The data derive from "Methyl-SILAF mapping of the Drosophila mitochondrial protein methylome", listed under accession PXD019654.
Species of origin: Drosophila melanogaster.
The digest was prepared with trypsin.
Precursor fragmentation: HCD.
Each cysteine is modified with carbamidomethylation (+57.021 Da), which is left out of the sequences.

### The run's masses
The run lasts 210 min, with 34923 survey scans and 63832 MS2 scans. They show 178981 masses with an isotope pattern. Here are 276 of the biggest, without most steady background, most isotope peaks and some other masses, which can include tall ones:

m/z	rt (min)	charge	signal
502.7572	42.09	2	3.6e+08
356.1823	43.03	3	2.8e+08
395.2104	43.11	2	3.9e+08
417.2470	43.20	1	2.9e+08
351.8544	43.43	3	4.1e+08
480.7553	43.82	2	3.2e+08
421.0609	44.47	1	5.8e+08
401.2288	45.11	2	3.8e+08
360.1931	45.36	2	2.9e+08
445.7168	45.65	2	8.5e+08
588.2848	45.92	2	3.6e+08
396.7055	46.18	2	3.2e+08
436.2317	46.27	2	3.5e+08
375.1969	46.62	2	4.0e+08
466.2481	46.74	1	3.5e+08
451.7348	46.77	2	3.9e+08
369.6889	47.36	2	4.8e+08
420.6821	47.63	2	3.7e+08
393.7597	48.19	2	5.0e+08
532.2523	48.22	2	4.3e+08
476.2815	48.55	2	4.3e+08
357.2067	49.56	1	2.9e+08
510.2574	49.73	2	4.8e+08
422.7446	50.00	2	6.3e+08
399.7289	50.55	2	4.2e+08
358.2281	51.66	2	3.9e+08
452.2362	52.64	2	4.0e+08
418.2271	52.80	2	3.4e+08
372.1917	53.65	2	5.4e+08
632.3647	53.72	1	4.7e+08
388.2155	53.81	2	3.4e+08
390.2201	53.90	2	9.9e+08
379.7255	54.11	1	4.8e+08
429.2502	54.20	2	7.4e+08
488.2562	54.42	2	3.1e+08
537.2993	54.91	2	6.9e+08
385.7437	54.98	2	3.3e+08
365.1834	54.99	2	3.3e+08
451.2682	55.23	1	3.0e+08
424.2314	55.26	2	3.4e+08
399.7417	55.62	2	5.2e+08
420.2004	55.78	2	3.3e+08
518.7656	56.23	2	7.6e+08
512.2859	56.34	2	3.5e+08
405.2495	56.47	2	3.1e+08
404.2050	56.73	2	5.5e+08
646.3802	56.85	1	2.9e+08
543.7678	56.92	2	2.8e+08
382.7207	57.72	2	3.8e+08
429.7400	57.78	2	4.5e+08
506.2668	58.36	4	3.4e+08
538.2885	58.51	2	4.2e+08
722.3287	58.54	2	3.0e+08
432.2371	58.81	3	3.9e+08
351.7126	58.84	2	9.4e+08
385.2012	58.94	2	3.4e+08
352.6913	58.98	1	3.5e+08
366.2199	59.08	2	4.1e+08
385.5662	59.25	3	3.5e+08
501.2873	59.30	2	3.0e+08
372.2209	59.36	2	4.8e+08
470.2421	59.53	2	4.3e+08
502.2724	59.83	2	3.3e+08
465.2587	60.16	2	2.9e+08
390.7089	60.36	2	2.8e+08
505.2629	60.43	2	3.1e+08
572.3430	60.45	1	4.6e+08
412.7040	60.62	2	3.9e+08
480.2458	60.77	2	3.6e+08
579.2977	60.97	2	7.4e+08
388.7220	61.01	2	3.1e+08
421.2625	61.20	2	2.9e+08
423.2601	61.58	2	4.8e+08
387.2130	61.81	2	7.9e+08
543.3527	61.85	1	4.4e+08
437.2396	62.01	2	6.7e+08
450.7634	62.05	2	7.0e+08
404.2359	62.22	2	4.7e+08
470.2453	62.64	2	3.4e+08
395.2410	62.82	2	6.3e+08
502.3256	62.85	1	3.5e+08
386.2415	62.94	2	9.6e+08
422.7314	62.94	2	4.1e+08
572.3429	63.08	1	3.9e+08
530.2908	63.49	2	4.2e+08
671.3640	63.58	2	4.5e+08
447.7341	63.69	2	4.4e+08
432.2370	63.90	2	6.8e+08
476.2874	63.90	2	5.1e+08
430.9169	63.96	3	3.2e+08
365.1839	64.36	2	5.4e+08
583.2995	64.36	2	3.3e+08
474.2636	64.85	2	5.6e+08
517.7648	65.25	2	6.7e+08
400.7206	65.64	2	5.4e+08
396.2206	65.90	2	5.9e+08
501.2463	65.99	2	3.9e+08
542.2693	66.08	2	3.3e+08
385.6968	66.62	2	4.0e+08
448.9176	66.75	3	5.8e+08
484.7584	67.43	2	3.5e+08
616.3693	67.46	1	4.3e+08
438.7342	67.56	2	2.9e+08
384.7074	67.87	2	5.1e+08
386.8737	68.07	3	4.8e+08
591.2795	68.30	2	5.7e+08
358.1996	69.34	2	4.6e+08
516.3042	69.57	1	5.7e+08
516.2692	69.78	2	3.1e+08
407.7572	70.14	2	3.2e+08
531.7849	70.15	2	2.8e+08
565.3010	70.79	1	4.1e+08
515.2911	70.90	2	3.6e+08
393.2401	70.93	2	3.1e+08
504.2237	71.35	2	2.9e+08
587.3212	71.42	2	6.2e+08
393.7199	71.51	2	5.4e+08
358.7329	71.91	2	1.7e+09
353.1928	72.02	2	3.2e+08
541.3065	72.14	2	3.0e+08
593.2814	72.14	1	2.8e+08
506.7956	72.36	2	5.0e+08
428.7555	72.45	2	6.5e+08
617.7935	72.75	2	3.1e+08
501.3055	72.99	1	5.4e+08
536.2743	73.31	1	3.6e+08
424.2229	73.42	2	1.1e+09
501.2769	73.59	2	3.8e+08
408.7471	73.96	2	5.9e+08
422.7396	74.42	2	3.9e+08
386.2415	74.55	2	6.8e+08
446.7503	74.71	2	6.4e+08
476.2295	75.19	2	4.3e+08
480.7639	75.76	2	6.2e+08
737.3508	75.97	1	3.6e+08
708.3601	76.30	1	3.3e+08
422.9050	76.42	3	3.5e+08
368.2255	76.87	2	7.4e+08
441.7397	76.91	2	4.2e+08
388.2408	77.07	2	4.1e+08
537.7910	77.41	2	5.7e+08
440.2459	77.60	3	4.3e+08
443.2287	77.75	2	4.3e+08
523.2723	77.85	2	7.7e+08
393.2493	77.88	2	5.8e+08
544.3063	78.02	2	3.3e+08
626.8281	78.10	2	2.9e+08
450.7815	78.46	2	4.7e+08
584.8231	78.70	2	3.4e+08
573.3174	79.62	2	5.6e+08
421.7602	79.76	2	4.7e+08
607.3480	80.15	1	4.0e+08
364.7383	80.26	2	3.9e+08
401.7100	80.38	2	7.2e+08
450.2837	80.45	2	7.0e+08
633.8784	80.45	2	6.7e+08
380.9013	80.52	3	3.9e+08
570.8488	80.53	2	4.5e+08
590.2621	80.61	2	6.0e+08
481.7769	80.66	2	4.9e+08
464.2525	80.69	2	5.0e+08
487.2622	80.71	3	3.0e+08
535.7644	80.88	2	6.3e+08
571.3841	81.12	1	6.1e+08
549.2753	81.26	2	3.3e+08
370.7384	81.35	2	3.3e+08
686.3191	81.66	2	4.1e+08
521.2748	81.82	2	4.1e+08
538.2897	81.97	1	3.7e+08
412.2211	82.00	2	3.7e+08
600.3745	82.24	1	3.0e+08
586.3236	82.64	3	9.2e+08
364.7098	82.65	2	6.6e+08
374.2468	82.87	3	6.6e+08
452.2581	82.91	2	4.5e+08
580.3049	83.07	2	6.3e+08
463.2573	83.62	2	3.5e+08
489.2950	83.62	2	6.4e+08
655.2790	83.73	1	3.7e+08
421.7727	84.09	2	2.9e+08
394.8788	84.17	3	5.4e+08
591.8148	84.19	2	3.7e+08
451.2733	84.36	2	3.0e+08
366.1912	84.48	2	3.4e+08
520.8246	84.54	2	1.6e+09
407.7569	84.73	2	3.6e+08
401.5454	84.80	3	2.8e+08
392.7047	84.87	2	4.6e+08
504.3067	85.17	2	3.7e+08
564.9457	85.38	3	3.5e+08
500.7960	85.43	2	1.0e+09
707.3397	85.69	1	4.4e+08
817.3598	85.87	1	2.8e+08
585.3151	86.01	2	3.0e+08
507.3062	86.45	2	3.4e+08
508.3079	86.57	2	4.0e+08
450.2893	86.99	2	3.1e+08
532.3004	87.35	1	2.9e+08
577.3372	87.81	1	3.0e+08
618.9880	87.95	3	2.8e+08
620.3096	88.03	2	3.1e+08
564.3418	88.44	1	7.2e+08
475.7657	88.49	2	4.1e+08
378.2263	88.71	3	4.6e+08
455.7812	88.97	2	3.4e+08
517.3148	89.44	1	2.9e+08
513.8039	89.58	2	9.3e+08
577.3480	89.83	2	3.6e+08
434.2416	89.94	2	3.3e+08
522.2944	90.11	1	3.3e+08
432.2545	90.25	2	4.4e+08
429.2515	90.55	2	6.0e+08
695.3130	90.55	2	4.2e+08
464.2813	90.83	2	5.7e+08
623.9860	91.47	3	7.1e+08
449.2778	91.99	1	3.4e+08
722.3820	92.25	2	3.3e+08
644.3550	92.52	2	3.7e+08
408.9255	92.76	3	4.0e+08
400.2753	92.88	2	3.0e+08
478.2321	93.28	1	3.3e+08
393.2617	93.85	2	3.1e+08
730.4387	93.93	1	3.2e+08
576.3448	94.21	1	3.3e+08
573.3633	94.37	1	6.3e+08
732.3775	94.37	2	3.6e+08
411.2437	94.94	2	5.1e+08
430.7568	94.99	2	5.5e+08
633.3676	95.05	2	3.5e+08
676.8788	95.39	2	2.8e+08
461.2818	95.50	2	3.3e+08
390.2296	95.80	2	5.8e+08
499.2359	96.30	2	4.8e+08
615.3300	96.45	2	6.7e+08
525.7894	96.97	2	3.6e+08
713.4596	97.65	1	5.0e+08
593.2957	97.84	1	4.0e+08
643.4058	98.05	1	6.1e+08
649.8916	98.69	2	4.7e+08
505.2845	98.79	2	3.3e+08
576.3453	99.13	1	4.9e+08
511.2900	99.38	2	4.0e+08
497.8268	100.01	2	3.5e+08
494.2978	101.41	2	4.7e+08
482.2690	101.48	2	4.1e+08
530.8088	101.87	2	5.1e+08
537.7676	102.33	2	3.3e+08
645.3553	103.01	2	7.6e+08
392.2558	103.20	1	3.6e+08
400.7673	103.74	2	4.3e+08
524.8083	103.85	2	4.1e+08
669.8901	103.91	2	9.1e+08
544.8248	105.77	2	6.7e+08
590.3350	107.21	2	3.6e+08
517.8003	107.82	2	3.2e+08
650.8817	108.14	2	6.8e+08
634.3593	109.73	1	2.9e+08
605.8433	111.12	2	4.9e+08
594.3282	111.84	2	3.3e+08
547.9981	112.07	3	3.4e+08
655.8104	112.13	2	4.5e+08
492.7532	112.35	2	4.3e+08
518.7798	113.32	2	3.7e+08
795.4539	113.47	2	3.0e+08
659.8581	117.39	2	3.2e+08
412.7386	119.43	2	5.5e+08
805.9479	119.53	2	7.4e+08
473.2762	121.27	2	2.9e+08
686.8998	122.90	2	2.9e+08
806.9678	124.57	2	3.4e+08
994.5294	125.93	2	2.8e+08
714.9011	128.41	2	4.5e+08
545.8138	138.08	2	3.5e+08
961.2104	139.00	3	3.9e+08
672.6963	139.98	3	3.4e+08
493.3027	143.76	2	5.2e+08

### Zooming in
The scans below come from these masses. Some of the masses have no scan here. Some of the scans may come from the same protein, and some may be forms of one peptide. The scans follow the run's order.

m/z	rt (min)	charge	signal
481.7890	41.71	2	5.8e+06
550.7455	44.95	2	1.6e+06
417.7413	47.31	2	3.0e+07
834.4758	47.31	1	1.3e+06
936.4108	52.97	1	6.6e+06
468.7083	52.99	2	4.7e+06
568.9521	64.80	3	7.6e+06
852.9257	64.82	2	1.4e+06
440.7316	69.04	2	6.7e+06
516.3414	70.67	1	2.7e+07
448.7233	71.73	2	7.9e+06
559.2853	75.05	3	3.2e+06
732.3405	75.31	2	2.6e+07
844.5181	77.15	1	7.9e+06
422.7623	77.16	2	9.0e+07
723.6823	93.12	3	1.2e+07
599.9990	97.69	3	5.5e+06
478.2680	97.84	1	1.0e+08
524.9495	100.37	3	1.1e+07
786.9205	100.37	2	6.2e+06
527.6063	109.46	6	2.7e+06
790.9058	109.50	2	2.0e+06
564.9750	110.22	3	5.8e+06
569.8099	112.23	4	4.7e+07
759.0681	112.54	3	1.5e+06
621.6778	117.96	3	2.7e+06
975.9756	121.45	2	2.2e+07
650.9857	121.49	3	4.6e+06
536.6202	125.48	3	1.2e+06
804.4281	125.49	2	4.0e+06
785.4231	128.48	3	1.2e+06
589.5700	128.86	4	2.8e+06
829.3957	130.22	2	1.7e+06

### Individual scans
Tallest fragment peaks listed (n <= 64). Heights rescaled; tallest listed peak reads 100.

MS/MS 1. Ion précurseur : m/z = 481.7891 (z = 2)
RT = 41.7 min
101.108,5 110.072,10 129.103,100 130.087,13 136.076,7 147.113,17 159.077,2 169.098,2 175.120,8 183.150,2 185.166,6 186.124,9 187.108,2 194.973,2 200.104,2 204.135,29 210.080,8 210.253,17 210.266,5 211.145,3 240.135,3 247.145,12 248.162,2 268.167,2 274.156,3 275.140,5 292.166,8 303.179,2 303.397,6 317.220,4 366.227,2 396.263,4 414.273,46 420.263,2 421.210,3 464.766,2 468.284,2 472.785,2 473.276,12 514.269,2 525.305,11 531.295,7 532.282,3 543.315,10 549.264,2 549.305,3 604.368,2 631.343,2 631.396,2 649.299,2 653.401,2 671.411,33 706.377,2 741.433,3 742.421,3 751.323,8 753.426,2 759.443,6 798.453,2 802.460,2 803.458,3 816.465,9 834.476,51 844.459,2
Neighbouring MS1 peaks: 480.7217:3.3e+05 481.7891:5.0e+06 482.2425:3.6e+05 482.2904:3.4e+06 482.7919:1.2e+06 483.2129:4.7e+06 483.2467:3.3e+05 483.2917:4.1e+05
Likeliest peptide: KYKEPLGK, secure, 99%
Protein: aldehyde dehydrogenase (NAD(+)) (Aldh7A1, Q8SXQ1)
Annotated peaks: 101.11 a_1, 129.10 y_1-H2O, 130.09 y_1-NH3, 136.08 Y immonium, 147.11 y_1, 183.15 internal-PL-CO, 186.12 y_2-H2O, 187.11 y_2-NH3, 204.14 y_2, 211.15 internal-PL, 268.17 internal-PLG, 274.16 b_2-H2O, 275.14 b_2-NH3, 292.17 b_2, 317.22 y_3, 396.26 y_4-H2O, 414.27 y_4, 420.26 b_3, 421.21 internal-YKE, 468.28 internal-KEPL, 472.79 parent-H2O++, 473.28 parent-NH3++, 525.31 y_5-H2O, 531.30 b_4-H2O, 532.28 b_4-NH3, 543.32 y_5, 549.31 b_4, 653.40 y_6-H2O, 671.41 y_6, 741.43 b_6-H2O, 742.42 b_6-NH3, 759.44 b_6, 798.45 b_7-H2O, 816.47 b_7, 834.48 y_7

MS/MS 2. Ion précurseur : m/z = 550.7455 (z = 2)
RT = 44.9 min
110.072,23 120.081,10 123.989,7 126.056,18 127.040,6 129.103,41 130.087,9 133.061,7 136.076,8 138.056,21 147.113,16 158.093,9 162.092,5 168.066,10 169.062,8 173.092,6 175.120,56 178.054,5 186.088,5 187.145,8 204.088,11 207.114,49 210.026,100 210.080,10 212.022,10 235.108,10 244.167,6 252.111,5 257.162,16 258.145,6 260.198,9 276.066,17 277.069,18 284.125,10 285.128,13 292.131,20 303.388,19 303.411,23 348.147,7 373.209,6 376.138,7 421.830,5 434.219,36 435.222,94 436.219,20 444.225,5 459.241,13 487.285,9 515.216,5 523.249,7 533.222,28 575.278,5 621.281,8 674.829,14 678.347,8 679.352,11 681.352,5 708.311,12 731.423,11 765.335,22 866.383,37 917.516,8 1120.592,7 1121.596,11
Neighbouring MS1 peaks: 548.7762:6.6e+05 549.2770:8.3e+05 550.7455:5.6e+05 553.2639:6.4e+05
Likeliest peptide: SFTGSCQTGR, secure, 99%
Protein: aldehyde dehydrogenase (NAD(+)) (Aldh7A1, Q8SXQ1)
Annotated peaks: 120.08 F immonium, 158.09 y_1-NH3, 175.12 y_1, 207.11 a_2, 235.11 b_2, 444.23 y_4-NH3, 621.28 y_5, 708.31 y_6, 765.34 y_7, 866.38 y_8

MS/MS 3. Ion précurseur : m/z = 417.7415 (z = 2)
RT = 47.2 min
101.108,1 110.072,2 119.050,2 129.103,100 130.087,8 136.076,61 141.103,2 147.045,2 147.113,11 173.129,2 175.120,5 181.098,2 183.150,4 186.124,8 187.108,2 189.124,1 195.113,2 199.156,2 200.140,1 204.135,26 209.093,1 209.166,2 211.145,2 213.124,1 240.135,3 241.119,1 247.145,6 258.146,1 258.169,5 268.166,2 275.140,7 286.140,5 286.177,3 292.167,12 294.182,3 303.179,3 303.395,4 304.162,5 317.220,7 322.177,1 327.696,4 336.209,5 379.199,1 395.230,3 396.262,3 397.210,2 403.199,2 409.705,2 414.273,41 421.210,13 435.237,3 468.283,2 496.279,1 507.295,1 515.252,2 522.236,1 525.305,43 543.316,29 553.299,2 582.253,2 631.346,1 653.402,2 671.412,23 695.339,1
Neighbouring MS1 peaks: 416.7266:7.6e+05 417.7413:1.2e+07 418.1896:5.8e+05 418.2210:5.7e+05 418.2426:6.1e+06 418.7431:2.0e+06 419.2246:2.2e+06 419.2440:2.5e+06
Compared with scan 1, this peptide measures about 128.10 Da lighter. Shared peaks include scan 1's y_1, y_2, y_3, y_4, y_5 and y_6. Shifted by that mass: that scan's b_3 to 292.17 (b_2 here), b_4 to 421.21 (b_3 here), b_6 to 631.35 (b_5 here).
Likeliest peptide: YKEPLGK, secure, 99%
Protein: aldehyde dehydrogenase (NAD(+)) (Aldh7A1, Q8SXQ1)
Annotated peaks: 101.11 K immonium, 129.10 y_1-H2O, 130.09 y_1-NH3, 136.08 Y immonium, 147.11 y_1, 183.15 internal-PL-CO, 186.12 y_2-H2O, 187.11 y_2-NH3, 204.14 y_2, 211.15 internal-PL, 240.14 internal-KE-H2O, 258.15 internal-KE, 268.17 internal-PLG, 275.14 b_2-NH3, 292.17 b_2, 317.22 y_3, 327.70 y_6-NH3++, 336.21 y_6++, 396.26 y_4-H2O, 397.21 internal-EPLG, 403.20 b_3-H2O, 414.27 y_4, 421.21 b_3, 468.28 internal-KEPL, 525.31 y_5-H2O, 543.32 y_5, 631.35 b_5, 653.40 y_6-H2O, 671.41 y_6

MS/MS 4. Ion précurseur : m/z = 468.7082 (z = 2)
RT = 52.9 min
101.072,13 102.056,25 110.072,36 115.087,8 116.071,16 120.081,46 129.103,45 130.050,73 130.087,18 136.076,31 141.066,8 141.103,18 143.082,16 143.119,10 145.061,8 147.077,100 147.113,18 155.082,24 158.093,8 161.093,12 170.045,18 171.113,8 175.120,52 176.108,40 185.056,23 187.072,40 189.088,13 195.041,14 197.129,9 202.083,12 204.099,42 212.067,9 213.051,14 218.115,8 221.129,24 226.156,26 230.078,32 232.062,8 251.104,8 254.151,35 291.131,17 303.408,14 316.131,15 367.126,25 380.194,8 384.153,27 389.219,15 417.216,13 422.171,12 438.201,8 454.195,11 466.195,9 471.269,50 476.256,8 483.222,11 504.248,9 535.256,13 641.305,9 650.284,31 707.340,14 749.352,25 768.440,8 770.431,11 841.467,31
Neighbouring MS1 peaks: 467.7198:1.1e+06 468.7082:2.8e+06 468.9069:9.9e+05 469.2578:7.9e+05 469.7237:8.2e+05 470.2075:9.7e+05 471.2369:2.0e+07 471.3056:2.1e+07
Likeliest peptide: DNPGVYSGQ, secure, 99%
Protein: aldehyde dehydrogenase (NAD(+)) (Aldh7A1, Q8SXQ1)
Annotated peaks: 101.07 Q immonium, 130.05 y_1-NH3, 136.08 Y immonium, 147.08 y_1, 187.07 y_2-NH3, 202.08 a_2, 204.10 y_2, 212.07 b_2-H2O, 213.05 b_2-NH3, 230.08 b_2, 254.15 internal-PGV, 291.13 y_3, 367.13 b_4-NH3, 384.15 b_4, 417.22 internal-PGVY, 454.20 y_4, 466.20 b_5-NH3, 483.22 b_5, 504.25 internal-PGVYS, 535.26 y_5-H2O, 707.34 y_7

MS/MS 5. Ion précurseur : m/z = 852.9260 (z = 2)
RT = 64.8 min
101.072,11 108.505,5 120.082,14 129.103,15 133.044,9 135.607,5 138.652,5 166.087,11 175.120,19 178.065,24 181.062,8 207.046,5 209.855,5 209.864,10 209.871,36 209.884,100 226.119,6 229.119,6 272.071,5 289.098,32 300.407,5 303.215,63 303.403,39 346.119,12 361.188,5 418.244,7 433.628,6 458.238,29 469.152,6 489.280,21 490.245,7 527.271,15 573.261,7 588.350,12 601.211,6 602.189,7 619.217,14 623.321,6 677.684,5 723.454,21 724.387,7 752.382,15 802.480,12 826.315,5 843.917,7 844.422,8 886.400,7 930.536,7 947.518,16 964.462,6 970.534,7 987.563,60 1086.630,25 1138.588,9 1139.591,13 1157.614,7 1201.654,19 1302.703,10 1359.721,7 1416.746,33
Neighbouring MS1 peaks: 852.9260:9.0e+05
Likeliest peptide: CQGGTDVGQTLVADKR, secure, 99%
Protein: aldehyde dehydrogenase (NAD(+)) (Aldh7A1, Q8SXQ1)
Annotated peaks: 101.07 Q immonium, 133.04 a_1, 175.12 y_1, 272.07 b_2-NH3, 289.10 b_2, 303.22 y_2, 346.12 b_3, 418.24 y_3, 489.28 y_4, 588.35 y_5, 601.21 b_6-H2O, 602.19 b_6-NH3, 619.22 b_6, 802.48 y_7, 843.92 parent-H2O++, 844.42 parent-H2O++ iso1, 930.54 y_8, 970.53 y_9-NH3, 987.56 y_9, 1086.63 y_10, 1201.65 y_11, 1302.70 y_12, 1359.72 y_13, 1416.75 y_14

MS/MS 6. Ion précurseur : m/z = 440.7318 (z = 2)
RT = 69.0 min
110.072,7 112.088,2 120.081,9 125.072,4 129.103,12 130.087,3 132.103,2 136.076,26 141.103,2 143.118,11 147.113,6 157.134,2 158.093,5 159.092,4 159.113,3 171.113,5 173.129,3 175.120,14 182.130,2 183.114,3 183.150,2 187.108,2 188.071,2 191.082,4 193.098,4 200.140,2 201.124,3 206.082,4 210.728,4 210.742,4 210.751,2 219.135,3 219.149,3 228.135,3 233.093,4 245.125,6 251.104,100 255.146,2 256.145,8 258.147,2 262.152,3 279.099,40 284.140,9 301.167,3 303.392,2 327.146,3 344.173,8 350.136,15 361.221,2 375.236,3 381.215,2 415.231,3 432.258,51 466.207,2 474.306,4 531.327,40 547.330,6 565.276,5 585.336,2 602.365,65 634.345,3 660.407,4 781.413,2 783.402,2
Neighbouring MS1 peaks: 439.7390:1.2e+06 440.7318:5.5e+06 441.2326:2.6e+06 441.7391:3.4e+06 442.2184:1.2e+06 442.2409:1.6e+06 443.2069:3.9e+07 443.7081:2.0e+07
Likeliest peptide: DYAVGLSR, secure, 99%
Protein: aldehyde dehydrogenase (NAD(+)) (Aldh7A1, Q8SXQ1)
Annotated peaks: 112.09 R-NH3 immonium, 136.08 Y immonium, 143.12 internal-AV-CO, 158.09 y_1-NH3, 171.11 internal-AV, 173.13 internal-LS-CO, 175.12 y_1, 183.11 internal-LS-H2O, 201.12 internal-LS, 228.14 internal-AVG, 245.13 y_2-NH3, 251.10 a_2, 258.15 internal-GLS, 262.15 y_2, 279.10 b_2, 350.14 b_3, 375.24 y_3, 415.23 y_4-NH3, 432.26 y_4, 531.33 y_5, 585.34 y_6-NH3, 602.37 y_6

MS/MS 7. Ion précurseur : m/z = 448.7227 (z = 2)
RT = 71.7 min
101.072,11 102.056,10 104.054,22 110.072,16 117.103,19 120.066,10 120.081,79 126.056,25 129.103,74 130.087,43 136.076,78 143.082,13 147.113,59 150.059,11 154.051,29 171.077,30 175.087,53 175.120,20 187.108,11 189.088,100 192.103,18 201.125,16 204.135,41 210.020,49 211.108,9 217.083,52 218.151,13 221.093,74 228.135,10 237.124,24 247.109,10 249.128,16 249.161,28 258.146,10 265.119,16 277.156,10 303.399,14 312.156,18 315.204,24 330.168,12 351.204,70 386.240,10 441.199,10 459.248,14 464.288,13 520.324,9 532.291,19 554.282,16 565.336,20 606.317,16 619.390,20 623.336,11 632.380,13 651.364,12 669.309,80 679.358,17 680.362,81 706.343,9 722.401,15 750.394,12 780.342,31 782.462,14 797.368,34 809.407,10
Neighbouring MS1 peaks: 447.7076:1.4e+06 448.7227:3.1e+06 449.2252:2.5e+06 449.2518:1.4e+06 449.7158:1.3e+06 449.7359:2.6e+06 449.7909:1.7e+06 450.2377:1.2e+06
Likeliest peptide: SEDTIFGK, secure, 99%
Protein: Histidine triad nucleotide binding protein 1, isoform A (HINT1, Q8STA5)
Annotated peaks: 102.06 E immonium, 120.08 F immonium, 129.10 y_1-H2O, 130.09 y_1-NH3, 147.11 y_1, 187.11 y_2-NH3, 189.09 a_2, 204.14 y_2, 217.08 b_2, 312.16 internal-DTI-H2O, 330.17 internal-DTI, 351.20 y_3, 464.29 y_4, 565.34 y_5, 680.36 y_6, 809.41 y_7

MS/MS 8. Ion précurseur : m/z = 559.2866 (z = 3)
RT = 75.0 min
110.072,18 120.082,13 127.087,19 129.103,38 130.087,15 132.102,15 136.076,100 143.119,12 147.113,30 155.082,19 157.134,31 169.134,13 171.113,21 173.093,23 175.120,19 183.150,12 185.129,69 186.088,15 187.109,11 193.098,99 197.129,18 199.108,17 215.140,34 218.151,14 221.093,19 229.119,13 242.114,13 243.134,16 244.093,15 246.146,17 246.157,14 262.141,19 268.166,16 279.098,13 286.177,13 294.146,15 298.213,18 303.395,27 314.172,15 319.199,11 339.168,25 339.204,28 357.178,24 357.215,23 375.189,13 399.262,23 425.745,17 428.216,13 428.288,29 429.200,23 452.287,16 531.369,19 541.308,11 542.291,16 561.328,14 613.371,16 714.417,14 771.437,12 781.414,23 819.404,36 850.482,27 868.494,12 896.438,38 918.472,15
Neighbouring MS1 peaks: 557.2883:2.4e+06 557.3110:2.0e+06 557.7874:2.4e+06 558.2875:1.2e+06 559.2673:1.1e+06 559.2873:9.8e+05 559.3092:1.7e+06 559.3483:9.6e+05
Likeliest peptide: GPSVTSYDPGTGQPIAK via the M+1 peak, secure, 99%
Protein: aldehyde dehydrogenase (NAD(+)) (Aldh7A1, Q8SXQ1)
Annotated peaks: 127.09 a_2, 129.10 y_1-H2O, 130.09 y_1-NH3, 136.08 Y immonium, 147.11 y_1, 155.08 b_2, 218.15 y_2, 242.11 b_3, 339.20 internal-QPI, 375.19 internal-SVTS, 425.75 y_9-H2O++, 428.29 y_4, 613.37 y_6, 714.42 y_7, 771.44 y_8, 850.48 y_9-H2O, 868.49 y_9

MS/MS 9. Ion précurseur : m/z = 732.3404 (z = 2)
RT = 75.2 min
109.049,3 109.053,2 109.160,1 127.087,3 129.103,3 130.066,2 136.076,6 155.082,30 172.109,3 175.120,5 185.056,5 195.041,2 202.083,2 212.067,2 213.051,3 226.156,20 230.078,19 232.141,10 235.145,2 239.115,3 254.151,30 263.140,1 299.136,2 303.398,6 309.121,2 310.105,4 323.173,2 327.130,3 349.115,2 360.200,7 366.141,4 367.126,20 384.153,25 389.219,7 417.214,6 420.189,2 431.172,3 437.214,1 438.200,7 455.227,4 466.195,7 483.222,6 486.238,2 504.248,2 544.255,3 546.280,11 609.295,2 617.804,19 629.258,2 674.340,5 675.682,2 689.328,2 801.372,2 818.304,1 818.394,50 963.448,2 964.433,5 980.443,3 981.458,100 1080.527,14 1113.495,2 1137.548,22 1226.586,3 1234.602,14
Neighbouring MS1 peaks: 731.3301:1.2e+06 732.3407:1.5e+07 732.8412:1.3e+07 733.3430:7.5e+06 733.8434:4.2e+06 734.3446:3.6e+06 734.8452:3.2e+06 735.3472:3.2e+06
Relative to scan 4, this peptide measures about 527.26 Da heavier. Recurring here: scan 4's b_2, b_4 and b_5. Moved by the same mass: that scan's y_1 to 674.34 (y_5 here), y_3 to 818.39 (y_7 here), y_4 to 981.46 (y_8 here), y_7 to 1234.60 (y_11 here).
Likeliest peptide: DNPGVYSGQWQGR, secure, 99%
Protein: aldehyde dehydrogenase (NAD(+)) (Aldh7A1, Q8SXQ1)
Annotated peaks: 127.09 internal-PG-CO, 136.08 Y immonium, 155.08 internal-PG, 175.12 y_1, 202.08 a_2, 212.07 b_2-H2O, 213.05 b_2-NH3, 230.08 b_2, 232.14 y_2, 235.15 internal-VY-CO, 254.15 internal-PGV, 263.14 internal-VY, 299.14 a_3, 309.12 b_3-H2O, 310.11 b_3-NH3, 327.13 b_3, 360.20 y_3, 366.14 b_4-H2O, 367.13 b_4-NH3, 384.15 b_4, 417.21 internal-PGVY, 455.23 a_5, 466.20 b_5-NH3, 483.22 b_5, 504.25 internal-PGVYS, 546.28 y_4, 609.30 y_11-NH3++, 617.80 y_11++, 629.26 b_6-NH3, 674.34 y_5, 801.37 y_7-NH3, 818.39 y_7, 963.45 y_8-H2O, 964.43 y_8-NH3, 981.46 y_8, 1080.53 y_9, 1137.55 y_10, 1234.60 y_11

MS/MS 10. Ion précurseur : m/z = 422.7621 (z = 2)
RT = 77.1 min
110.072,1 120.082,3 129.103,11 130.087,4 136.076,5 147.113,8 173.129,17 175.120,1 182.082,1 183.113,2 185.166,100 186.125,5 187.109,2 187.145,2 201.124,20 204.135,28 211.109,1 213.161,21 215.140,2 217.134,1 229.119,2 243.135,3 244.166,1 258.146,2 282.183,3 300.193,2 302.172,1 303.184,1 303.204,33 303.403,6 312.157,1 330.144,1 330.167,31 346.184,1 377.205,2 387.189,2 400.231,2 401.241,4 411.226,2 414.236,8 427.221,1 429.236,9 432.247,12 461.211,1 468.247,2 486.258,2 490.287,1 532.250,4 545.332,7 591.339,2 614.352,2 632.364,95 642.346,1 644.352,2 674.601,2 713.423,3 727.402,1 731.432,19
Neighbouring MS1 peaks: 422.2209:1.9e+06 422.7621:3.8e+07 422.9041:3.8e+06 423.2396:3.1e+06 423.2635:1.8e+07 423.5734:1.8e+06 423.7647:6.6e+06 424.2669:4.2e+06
Likeliest peptide: LVSLEVGK, secure, 99%
Protein: aldehyde dehydrogenase (NAD(+)) (Aldh7A1, Q8SXQ1)
Annotated peaks: 129.10 y_1-H2O, 130.09 y_1-NH3, 147.11 y_1, 173.13 internal-SL-CO, 183.11 internal-SL-H2O, 185.17 a_2, 186.13 y_2-H2O, 187.11 y_2-NH3, 201.12 internal-SL, 204.14 y_2, 211.11 internal-EV-H2O, 213.16 b_2, 215.14 internal-LE-CO, 229.12 internal-EV, 243.14 internal-LE, 282.18 b_3-H2O, 300.19 b_3, 303.20 y_3, 312.16 internal-SLE-H2O, 330.17 internal-SLE, 414.24 y_4-H2O, 429.24 internal-VSLE, 432.25 y_4, 545.33 y_5, 614.35 y_6-H2O, 632.36 y_6, 713.42 y_7-H2O, 731.43 y_7

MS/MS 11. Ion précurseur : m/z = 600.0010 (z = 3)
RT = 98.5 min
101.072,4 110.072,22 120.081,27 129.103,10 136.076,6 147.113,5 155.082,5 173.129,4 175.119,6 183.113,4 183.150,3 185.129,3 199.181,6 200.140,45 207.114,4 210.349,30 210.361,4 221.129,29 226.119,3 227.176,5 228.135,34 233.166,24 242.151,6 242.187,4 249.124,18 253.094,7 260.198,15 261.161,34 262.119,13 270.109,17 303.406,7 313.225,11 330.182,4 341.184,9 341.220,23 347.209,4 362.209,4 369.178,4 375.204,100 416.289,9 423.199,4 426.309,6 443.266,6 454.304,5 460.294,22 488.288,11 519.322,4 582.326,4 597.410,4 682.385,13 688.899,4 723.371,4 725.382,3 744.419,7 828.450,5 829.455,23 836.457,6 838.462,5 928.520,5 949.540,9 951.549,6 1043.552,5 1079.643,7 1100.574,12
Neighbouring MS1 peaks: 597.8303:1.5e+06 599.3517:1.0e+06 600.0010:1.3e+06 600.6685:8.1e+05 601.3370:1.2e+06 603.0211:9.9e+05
Likeliest peptide: HDVAPQAPTHFLVIPR, outside chance, 30%; ISITRDTSKNQFFLK, outside chance, 15%
Protein: Histidine triad nucleotide binding protein 1, isoform A (HINT1, Q8STA5), if the peptide is right
Annotated peaks under the best match: 101.07 Q immonium, 110.07 H immonium, 120.08 F immonium, 175.12 y_1, 253.09 b_2, 423.20 b_4, 597.41 y_5, 1079.64 y_9

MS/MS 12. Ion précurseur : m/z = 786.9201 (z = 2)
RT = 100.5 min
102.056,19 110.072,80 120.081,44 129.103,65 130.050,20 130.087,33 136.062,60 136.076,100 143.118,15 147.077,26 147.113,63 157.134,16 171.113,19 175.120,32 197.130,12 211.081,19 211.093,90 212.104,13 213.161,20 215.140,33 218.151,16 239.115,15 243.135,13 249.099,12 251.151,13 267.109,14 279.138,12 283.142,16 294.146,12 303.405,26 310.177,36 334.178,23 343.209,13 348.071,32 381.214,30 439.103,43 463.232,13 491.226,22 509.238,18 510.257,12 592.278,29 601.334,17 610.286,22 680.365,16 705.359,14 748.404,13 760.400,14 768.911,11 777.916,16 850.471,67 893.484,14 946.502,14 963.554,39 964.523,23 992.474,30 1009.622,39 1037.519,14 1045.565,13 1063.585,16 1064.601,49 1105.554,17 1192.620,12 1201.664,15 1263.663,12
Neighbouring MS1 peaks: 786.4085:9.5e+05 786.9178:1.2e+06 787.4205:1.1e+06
Likeliest peptide: ELEHTIGLAVEAYK, secure, 99%
Protein: aldehyde dehydrogenase (NAD(+)) (Aldh7A1, Q8SXQ1)
Annotated peaks: 102.06 a_1, 110.07 H immonium, 129.10 y_1-H2O, 130.09 y_1-NH3, 136.08 Y immonium, 143.12 internal-IG-CO, 147.11 y_1, 171.11 internal-IG, 215.14 a_2, 239.12 internal-HT, 243.14 b_2, 249.10 internal-EH-H2O, 267.11 internal-EH, 310.18 y_2, 381.21 y_3, 491.23 b_4-H2O, 509.24 b_4, 510.26 y_4, 592.28 b_5-H2O, 601.33 y_11++, 610.29 b_5, 680.37 y_6, 705.36 b_6-H2O, 777.92 parent-H2O++, 850.47 y_8, 893.48 b_8, 946.50 b_9-H2O, 963.55 y_9, 964.52 b_9, 1045.57 b_10-H2O, 1063.59 b_10, 1064.60 y_10, 1192.62 b_11, 1201.66 y_11, 1263.66 b_12

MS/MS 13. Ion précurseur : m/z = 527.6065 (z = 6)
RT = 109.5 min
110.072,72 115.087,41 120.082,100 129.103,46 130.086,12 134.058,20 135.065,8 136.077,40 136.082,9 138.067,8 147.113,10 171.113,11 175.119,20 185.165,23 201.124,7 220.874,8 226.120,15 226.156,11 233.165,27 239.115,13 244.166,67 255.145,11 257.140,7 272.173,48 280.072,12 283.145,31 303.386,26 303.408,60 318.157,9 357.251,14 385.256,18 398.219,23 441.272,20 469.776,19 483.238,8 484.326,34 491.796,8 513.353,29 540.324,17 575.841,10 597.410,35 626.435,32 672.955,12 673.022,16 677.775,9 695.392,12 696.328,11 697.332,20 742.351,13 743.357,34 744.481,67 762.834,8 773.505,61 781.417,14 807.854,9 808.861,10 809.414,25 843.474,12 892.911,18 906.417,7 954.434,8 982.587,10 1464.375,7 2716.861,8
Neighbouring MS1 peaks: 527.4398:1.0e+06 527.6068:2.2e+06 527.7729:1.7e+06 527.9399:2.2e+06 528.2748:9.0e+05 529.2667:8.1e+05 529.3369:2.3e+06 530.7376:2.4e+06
Likeliest peptide: FIHEDDKCVAFHDVAPQAPTHFLVIPR via the M+1 peak, secure, 98%
Protein: Histidine triad nucleotide binding protein 1, isoform A (HINT1, Q8STA5)
Annotated peaks: 110.07 H immonium, 120.08 F immonium, 175.12 y_1, 233.17 a_2, 255.15 y_2-NH3, 272.17 y_2, 385.26 y_3, 398.22 b_3, 441.27 y_7++, 483.24 internal-PTHF, 484.33 y_4, 491.80 y_8++, 540.32 y_9++, 575.84 y_10++, 597.41 y_5, 695.39 internal-PTHFLV, 744.48 y_6, 807.85 b_13++, 892.91 b_15++, 982.59 y_8

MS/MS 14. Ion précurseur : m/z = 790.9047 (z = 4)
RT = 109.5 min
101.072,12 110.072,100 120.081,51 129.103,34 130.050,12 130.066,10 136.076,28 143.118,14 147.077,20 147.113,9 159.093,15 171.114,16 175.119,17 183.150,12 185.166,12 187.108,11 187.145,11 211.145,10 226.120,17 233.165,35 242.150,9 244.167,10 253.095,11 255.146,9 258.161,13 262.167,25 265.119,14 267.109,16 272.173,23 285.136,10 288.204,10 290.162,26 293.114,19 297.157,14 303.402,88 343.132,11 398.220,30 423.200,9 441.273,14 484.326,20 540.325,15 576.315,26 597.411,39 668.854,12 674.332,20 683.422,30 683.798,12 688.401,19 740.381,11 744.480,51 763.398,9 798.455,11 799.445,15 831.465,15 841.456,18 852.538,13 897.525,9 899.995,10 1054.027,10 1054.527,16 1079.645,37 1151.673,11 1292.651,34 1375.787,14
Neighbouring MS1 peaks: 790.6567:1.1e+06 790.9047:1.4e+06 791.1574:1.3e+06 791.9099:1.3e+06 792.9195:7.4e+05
Likeliest peptide: FIHEDDKCVAFHDVAPQAPTHFLVIPR via the M+1 peak, probable, 90%
Protein: Histidine triad nucleotide binding protein 1, isoform A (HINT1, Q8STA5)
Annotated peaks: 101.07 Q immonium, 110.07 H immonium, 120.08 F immonium, 175.12 y_1, 233.17 a_2, 255.15 y_2-NH3, 272.17 y_2, 297.16 internal-APQ, 398.22 b_3, 423.20 internal-HDVA, 441.27 y_7++, 484.33 y_4, 540.33 y_9++, 597.41 y_5, 688.40 y_12++, 744.48 y_6, 1079.65 y_9, 1375.79 y_12

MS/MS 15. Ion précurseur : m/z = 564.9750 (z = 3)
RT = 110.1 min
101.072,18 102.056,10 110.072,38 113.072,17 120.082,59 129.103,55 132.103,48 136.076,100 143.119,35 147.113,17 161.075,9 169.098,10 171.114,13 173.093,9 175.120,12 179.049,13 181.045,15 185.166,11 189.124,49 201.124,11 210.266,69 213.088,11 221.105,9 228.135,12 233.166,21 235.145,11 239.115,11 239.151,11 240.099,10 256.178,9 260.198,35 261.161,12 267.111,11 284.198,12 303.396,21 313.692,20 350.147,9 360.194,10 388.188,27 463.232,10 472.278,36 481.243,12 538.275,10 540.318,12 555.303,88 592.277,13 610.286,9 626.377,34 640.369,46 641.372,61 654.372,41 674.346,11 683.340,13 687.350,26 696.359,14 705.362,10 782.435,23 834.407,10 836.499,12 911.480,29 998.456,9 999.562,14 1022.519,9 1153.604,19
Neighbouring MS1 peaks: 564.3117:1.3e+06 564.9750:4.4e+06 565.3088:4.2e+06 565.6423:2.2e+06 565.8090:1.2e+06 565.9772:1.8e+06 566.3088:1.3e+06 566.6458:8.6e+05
Likeliest peptide: VRQGNVQELEHTIGL, secure, 99%
Protein: aldehyde dehydrogenase (NAD(+)) (Aldh7A1, Q8SXQ1)
Annotated peaks: 101.07 Q immonium, 102.06 E immonium, 110.07 H immonium, 120.08 b_2-NH3++, 132.10 y_1, 171.11 y_2-H2O, 189.12 y_2, 239.15 b_2-NH3, 256.18 b_2, 284.20 y_3-H2O, 481.24 internal-LEHT, 538.28 b_5-NH3, 540.32 y_5, 555.30 b_5, 626.38 a_6, 654.37 b_6, 687.35 b_12-H2O++, 696.36 b_12++, 782.44 b_7, 911.48 b_8, 1022.52 y_9-NH3, 1153.60 b_10

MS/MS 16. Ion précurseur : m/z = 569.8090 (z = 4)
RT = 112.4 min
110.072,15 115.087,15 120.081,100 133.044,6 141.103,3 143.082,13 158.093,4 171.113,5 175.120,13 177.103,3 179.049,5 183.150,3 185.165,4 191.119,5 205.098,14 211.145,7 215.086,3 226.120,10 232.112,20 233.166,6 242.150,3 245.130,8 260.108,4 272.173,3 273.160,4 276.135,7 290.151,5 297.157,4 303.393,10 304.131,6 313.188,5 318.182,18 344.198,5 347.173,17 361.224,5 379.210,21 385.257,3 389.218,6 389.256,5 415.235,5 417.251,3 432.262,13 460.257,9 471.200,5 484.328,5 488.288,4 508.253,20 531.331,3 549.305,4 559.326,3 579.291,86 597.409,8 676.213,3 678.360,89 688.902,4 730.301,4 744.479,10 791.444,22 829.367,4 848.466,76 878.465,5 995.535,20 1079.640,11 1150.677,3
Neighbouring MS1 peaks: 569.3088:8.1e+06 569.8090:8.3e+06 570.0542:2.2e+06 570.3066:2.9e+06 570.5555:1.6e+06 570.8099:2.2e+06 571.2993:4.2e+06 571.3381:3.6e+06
Likeliest peptide: CVAFHDVAPQAPTHFLVIPR via the M+1 peak, probable, 85%
Protein: Histidine triad nucleotide binding protein 1, isoform A (HINT1, Q8STA5)
Annotated peaks: 110.07 H immonium, 120.08 F immonium, 133.04 a_1, 158.09 y_1-NH3, 175.12 y_1, 232.11 a_2, 260.11 b_2, 272.17 y_2, 297.16 internal-APQ, 318.18 internal-VAF, 385.26 y_3, 471.20 internal-AFHD, 484.33 y_4, 597.41 y_5, 730.30 b_6, 744.48 y_6, 829.37 b_7, 1079.64 y_9, 1150.68 y_10

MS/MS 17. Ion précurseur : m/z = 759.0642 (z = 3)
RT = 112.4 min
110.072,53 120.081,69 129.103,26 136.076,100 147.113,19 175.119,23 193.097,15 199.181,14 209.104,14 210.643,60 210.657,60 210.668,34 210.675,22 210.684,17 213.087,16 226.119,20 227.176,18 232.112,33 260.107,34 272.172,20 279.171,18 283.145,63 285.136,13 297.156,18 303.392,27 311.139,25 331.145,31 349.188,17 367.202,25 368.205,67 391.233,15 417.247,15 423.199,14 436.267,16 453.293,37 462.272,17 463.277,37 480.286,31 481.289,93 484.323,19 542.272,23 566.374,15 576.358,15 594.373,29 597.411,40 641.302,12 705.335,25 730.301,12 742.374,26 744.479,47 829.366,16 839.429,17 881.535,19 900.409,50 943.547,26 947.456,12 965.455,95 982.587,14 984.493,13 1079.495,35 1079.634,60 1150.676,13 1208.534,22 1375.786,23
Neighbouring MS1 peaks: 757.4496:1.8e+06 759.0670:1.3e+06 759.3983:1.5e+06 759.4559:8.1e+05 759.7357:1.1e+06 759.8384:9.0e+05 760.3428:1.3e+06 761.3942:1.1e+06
Likeliest peptide: CVAFHDVAPQAPTHFLVIPR, probable, 90%
Protein: Histidine triad nucleotide binding protein 1, isoform A (HINT1, Q8STA5)
Annotated peaks: 110.07 H immonium, 120.08 F immonium, 175.12 y_1, 232.11 a_2, 260.11 b_2, 272.17 y_2, 297.16 internal-APQ, 331.15 b_3, 423.20 internal-HDVA, 484.32 y_4, 597.41 y_5, 730.30 b_6, 744.48 y_6, 829.37 b_7, 881.54 y_7, 900.41 b_8, 982.59 y_8, 1079.63 y_9, 1150.68 y_10, 1375.79 y_12

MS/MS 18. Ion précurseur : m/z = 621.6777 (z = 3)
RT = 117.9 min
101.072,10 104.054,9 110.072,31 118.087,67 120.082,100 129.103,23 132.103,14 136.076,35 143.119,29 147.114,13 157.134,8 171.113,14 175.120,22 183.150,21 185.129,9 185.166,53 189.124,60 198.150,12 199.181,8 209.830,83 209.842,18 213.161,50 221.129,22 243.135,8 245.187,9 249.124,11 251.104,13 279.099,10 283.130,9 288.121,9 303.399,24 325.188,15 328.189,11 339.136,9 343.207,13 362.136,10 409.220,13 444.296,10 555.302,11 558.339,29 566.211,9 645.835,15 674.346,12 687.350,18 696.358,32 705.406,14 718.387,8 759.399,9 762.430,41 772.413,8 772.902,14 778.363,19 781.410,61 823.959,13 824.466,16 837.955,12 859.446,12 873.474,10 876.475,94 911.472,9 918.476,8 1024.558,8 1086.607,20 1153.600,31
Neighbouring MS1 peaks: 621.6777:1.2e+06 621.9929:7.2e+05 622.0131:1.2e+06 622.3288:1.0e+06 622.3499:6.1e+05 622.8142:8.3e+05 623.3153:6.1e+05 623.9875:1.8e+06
Relative to scan 15, this peptide measures about 170.11 Da heavier. Shared peaks include scan 15's b_5, b_8, b_10 and b_12++.
Likeliest peptide: VRQGNVQELEHTIGLAV, secure, 99%
Protein: aldehyde dehydrogenase (NAD(+)) (Aldh7A1, Q8SXQ1)
Annotated peaks: 101.07 Q immonium, 110.07 H immonium, 118.09 y_1, 171.11 y_2-H2O, 189.12 y_2, 409.22 internal-HTIG, 555.30 b_5, 645.84 b_11++, 687.35 b_12-H2O++, 696.36 b_12++, 772.41 b_14-H2O++, 772.90 b_14-NH3++, 781.41 b_14++, 837.96 b_15++, 873.47 b_16++, 911.47 b_8, 1024.56 b_9, 1153.60 b_10

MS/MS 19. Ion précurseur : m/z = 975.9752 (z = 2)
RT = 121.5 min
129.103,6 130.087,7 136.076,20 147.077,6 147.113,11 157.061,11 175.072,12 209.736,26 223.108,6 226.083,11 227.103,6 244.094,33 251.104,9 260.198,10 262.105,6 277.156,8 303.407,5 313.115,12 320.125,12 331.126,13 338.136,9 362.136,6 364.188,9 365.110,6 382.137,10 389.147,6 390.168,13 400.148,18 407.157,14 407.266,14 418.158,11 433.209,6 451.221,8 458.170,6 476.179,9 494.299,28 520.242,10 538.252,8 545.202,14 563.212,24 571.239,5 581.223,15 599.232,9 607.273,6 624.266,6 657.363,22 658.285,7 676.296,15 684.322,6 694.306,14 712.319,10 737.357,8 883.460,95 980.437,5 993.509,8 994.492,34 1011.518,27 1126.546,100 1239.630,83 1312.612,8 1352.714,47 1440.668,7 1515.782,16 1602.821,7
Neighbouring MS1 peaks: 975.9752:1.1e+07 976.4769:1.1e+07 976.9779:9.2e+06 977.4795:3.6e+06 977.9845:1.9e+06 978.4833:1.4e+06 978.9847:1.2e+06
Likeliest peptide: SSSSSYLIDQPEYSFLK, secure, 99%
Protein: aldehyde dehydrogenase (NAD(+)) (Aldh7A1, Q8SXQ1)
Annotated peaks: 129.10 y_1-H2O, 130.09 y_1-NH3, 136.08 Y immonium, 147.08 a_2, 147.11 y_1, 157.06 b_2-H2O, 175.07 b_2, 223.11 internal-SY-CO, 227.10 internal-PE, 244.09 b_3-H2O, 251.10 internal-SY, 260.20 y_2, 262.11 b_3, 277.16 internal-YL, 320.13 internal-SSY-H2O, 331.13 b_4-H2O, 338.14 internal-SSY, 364.19 internal-SYL, 390.17 internal-PEY, 407.27 y_3, 418.16 b_5-H2O, 451.22 internal-SSYL, 494.30 y_4, 571.24 a_6, 581.22 b_6-H2O, 599.23 b_6, 624.27 internal-PEYSF, 657.36 y_5, 684.32 a_7, 694.31 b_7-H2O, 712.32 b_7, 737.36 internal-PEYSFL, 883.46 y_7, 993.51 y_8-H2O, 994.49 y_8-NH3, 1011.52 y_8, 1126.55 y_9, 1239.63 y_10, 1352.71 y_11, 1515.78 y_12, 1602.82 y_13

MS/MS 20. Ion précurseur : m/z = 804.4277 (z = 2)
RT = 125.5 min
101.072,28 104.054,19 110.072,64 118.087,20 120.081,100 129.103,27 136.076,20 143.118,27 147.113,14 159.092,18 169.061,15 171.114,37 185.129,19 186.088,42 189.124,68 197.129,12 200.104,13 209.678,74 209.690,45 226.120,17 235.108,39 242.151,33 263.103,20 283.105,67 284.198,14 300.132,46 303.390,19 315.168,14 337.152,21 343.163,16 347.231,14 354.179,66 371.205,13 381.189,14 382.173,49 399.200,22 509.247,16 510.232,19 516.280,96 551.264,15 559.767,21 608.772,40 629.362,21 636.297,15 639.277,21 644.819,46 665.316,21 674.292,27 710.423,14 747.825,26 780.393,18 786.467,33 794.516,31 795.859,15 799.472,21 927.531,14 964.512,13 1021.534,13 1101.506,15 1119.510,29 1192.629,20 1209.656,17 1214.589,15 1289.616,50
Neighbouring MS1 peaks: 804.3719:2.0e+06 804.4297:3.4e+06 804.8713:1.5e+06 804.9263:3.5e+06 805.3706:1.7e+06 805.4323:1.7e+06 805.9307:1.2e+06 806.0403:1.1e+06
Compared with scan 18, the neutral mass is about 255.17 Da lighter. Recurring here: scan 18's y_1 and y_2. Moved by the same mass: that scan's b_5 to 300.13 (b_3 here).
Likeliest peptide: QGNVQELEHTIGLAV, probable, 90%
Protein: aldehyde dehydrogenase (NAD(+)) (Aldh7A1, Q8SXQ1)
Annotated peaks: 101.07 a_1, 110.07 H immonium, 118.09 y_1, 169.06 b_2-NH3, 171.11 y_2-H2O, 186.09 b_2, 189.12 y_2, 242.15 internal-GLA, 283.11 b_3-NH3, 284.20 y_3-H2O, 300.13 b_3, 371.21 a_4, 381.19 b_4-H2O, 382.17 b_4-NH3, 399.20 b_4, 509.25 b_5-H2O, 510.23 b_5-NH3, 559.77 b_10-H2O++, 639.28 b_6-NH3, 644.82 b_12-H2O++, 710.42 y_7, 1119.51 b_10-NH3, 1192.63 y_11-NH3, 1209.66 y_11, 1289.62 b_12-NH3

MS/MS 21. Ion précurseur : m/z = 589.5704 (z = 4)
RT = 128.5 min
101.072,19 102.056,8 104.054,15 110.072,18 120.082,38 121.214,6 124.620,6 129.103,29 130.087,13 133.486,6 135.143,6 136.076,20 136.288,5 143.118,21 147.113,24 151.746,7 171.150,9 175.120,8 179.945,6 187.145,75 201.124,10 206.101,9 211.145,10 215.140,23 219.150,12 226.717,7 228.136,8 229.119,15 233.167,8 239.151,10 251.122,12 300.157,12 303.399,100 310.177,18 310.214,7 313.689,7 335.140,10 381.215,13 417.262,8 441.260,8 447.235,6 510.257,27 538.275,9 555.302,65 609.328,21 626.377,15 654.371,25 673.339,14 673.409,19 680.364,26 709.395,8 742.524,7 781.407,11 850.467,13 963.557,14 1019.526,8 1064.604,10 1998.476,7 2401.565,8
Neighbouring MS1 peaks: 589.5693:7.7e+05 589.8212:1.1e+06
Likeliest peptide: VRQGNVQELEHTIGLAVEAYK via the M+1 peak, secure, 99%
Protein: aldehyde dehydrogenase (NAD(+)) (Aldh7A1, Q8SXQ1)
Annotated peaks: 101.07 Q immonium, 102.06 E immonium, 110.07 H immonium, 129.10 y_1-H2O, 130.09 y_1-NH3, 136.08 Y immonium, 147.11 y_1, 239.15 b_2-NH3, 300.16 internal-AVE, 310.18 y_2, 381.22 y_3, 441.26 b_4, 447.24 b_8-H2O++, 510.26 y_4, 538.28 b_5-NH3, 555.30 b_5, 609.33 y_5, 626.38 a_6, 654.37 b_6, 680.36 y_6, 781.41 b_14++, 850.47 y_8, 963.56 y_9, 1064.60 y_10

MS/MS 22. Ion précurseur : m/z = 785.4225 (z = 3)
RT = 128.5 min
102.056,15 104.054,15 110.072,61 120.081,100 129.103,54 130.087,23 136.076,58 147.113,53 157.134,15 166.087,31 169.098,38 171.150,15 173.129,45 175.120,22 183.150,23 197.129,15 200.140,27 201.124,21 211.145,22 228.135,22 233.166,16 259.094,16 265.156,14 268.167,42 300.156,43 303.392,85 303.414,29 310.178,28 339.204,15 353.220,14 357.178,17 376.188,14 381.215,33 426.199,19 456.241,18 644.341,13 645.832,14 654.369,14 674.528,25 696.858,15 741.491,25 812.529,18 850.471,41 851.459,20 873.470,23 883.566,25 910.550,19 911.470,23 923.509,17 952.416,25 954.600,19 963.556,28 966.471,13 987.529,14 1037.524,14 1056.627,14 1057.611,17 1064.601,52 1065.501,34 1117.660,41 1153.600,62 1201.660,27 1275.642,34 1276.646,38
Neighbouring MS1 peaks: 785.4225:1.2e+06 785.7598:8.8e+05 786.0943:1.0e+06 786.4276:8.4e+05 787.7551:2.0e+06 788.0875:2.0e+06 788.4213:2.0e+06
Compared with scan 18, this peptide measures about 491.23 Da heavier. Shared peaks include scan 18's b_8, b_10, b_11++ and b_16++.
Likeliest peptide: VRQGNVQELEHTIGLAVEAYK, secure, 99%
Protein: aldehyde dehydrogenase (NAD(+)) (Aldh7A1, Q8SXQ1)
Annotated peaks: 102.06 E immonium, 110.07 H immonium, 129.10 y_1-H2O, 130.09 y_1-NH3, 136.08 Y immonium, 147.11 y_1, 300.16 internal-AVE, 310.18 y_2, 357.18 internal-VQE, 381.22 y_3, 456.24 b_8++, 645.83 b_11++, 654.37 b_6, 850.47 y_8, 873.47 b_16++, 911.47 b_8, 963.56 y_9, 987.53 b_18++, 1064.60 y_10, 1153.60 b_10, 1201.66 y_11

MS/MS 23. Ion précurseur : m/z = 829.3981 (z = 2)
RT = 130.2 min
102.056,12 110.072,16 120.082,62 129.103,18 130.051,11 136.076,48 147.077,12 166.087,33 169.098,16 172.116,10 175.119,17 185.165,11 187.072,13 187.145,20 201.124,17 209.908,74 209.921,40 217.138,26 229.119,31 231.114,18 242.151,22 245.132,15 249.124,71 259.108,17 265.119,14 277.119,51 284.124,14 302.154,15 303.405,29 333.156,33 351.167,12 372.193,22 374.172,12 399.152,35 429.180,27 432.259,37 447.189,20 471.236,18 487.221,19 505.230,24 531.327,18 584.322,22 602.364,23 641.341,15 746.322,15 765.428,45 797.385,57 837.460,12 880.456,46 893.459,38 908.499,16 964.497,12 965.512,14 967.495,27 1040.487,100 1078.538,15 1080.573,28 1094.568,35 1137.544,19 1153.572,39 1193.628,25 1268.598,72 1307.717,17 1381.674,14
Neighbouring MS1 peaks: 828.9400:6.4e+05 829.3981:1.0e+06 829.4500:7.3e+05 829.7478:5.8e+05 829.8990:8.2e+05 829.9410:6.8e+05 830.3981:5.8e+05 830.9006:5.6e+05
Relative to scan 6, the neutral mass is about 777.33 Da heavier. Shared peaks include scan 6's y_1, y_4, y_5 and y_6.
Likeliest peptide: EFIDICDYAVGLSR, secure, 99%
Protein: aldehyde dehydrogenase (NAD(+)) (Aldh7A1, Q8SXQ1)
Annotated peaks: 102.06 a_1, 120.08 F immonium, 136.08 Y immonium, 175.12 y_1, 201.12 internal-LS, 229.12 internal-ID, 249.12 a_2, 259.11 b_2-H2O, 277.12 b_2, 372.19 b_3-H2O, 432.26 y_4, 487.22 b_4-H2O, 505.23 b_4, 531.33 y_5, 602.36 y_6, 765.43 y_7, 880.46 y_8, 1040.49 y_9, 1153.57 y_10, 1268.60 y_11, 1381.67 y_12

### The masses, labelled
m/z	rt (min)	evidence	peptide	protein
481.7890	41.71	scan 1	KYKEPLGK	Aldh7A1
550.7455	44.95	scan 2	SFTGSCQTGR	Aldh7A1
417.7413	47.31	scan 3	YKEPLGK	Aldh7A1
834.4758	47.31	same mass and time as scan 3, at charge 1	YKEPLGK	Aldh7A1
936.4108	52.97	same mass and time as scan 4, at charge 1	DNPGVYSGQ	Aldh7A1
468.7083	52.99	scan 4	DNPGVYSGQ	Aldh7A1
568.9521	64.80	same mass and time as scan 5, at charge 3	CQGGTDVGQTLVADKR	Aldh7A1
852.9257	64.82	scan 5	CQGGTDVGQTLVADKR	Aldh7A1
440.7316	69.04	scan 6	DYAVGLSR	Aldh7A1
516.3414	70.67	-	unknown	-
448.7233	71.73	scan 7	SEDTIFGK	HINT1
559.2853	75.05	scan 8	GPSVTSYDPGTGQPIAK via the M+1 peak	Aldh7A1
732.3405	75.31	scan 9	DNPGVYSGQWQGR	Aldh7A1
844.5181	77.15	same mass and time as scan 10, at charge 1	LVSLEVGK	Aldh7A1
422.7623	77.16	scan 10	LVSLEVGK	Aldh7A1
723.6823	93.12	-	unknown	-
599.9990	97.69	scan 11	HDVAPQAPTHFLVIPR (only a guess)	HINT1, if the peptide is right
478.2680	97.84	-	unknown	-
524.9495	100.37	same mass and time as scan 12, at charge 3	ELEHTIGLAVEAYK	Aldh7A1
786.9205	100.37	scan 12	ELEHTIGLAVEAYK	Aldh7A1
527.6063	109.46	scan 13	FIHEDDKCVAFHDVAPQAPTHFLVIPR via the M+1 peak	HINT1
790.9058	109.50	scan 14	FIHEDDKCVAFHDVAPQAPTHFLVIPR via the M+1 peak	HINT1
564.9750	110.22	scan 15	VRQGNVQELEHTIGL	Aldh7A1
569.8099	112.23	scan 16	CVAFHDVAPQAPTHFLVIPR via the M+1 peak	HINT1
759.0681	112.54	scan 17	CVAFHDVAPQAPTHFLVIPR	HINT1
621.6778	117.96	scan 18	VRQGNVQELEHTIGLAV	Aldh7A1
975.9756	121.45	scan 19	SSSSSYLIDQPEYSFLK	Aldh7A1
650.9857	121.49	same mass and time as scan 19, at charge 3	SSSSSYLIDQPEYSFLK	Aldh7A1
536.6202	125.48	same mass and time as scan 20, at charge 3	QGNVQELEHTIGLAV	Aldh7A1
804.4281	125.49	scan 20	QGNVQELEHTIGLAV	Aldh7A1
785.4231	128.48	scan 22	VRQGNVQELEHTIGLAVEAYK	Aldh7A1
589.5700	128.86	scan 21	VRQGNVQELEHTIGLAVEAYK via the M+1 peak	Aldh7A1
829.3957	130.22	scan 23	EFIDICDYAVGLSR	Aldh7A1

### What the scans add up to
- Scans 1, 2, 3, 4, 5, 6, 8, 9, 10, 12, 15, 18, 19, 20, 21, 22 and 23: 16 peptides of aldehyde dehydrogenase (NAD(+)) (Aldh7A1, Q8SXQ1). These scans cover residues 25-41, 48-98, 121-136, 147-160, 248-263 and 268-277 of its 540 residues.
- Scans 7, 13, 14, 16 and 17: 3 peptides of Histidine triad nucleotide binding protein 1, isoform A (HINT1, Q8STA5). These scans cover residues 38-45 and 55-81 of its 150 residues. Scan 11 may belong here too.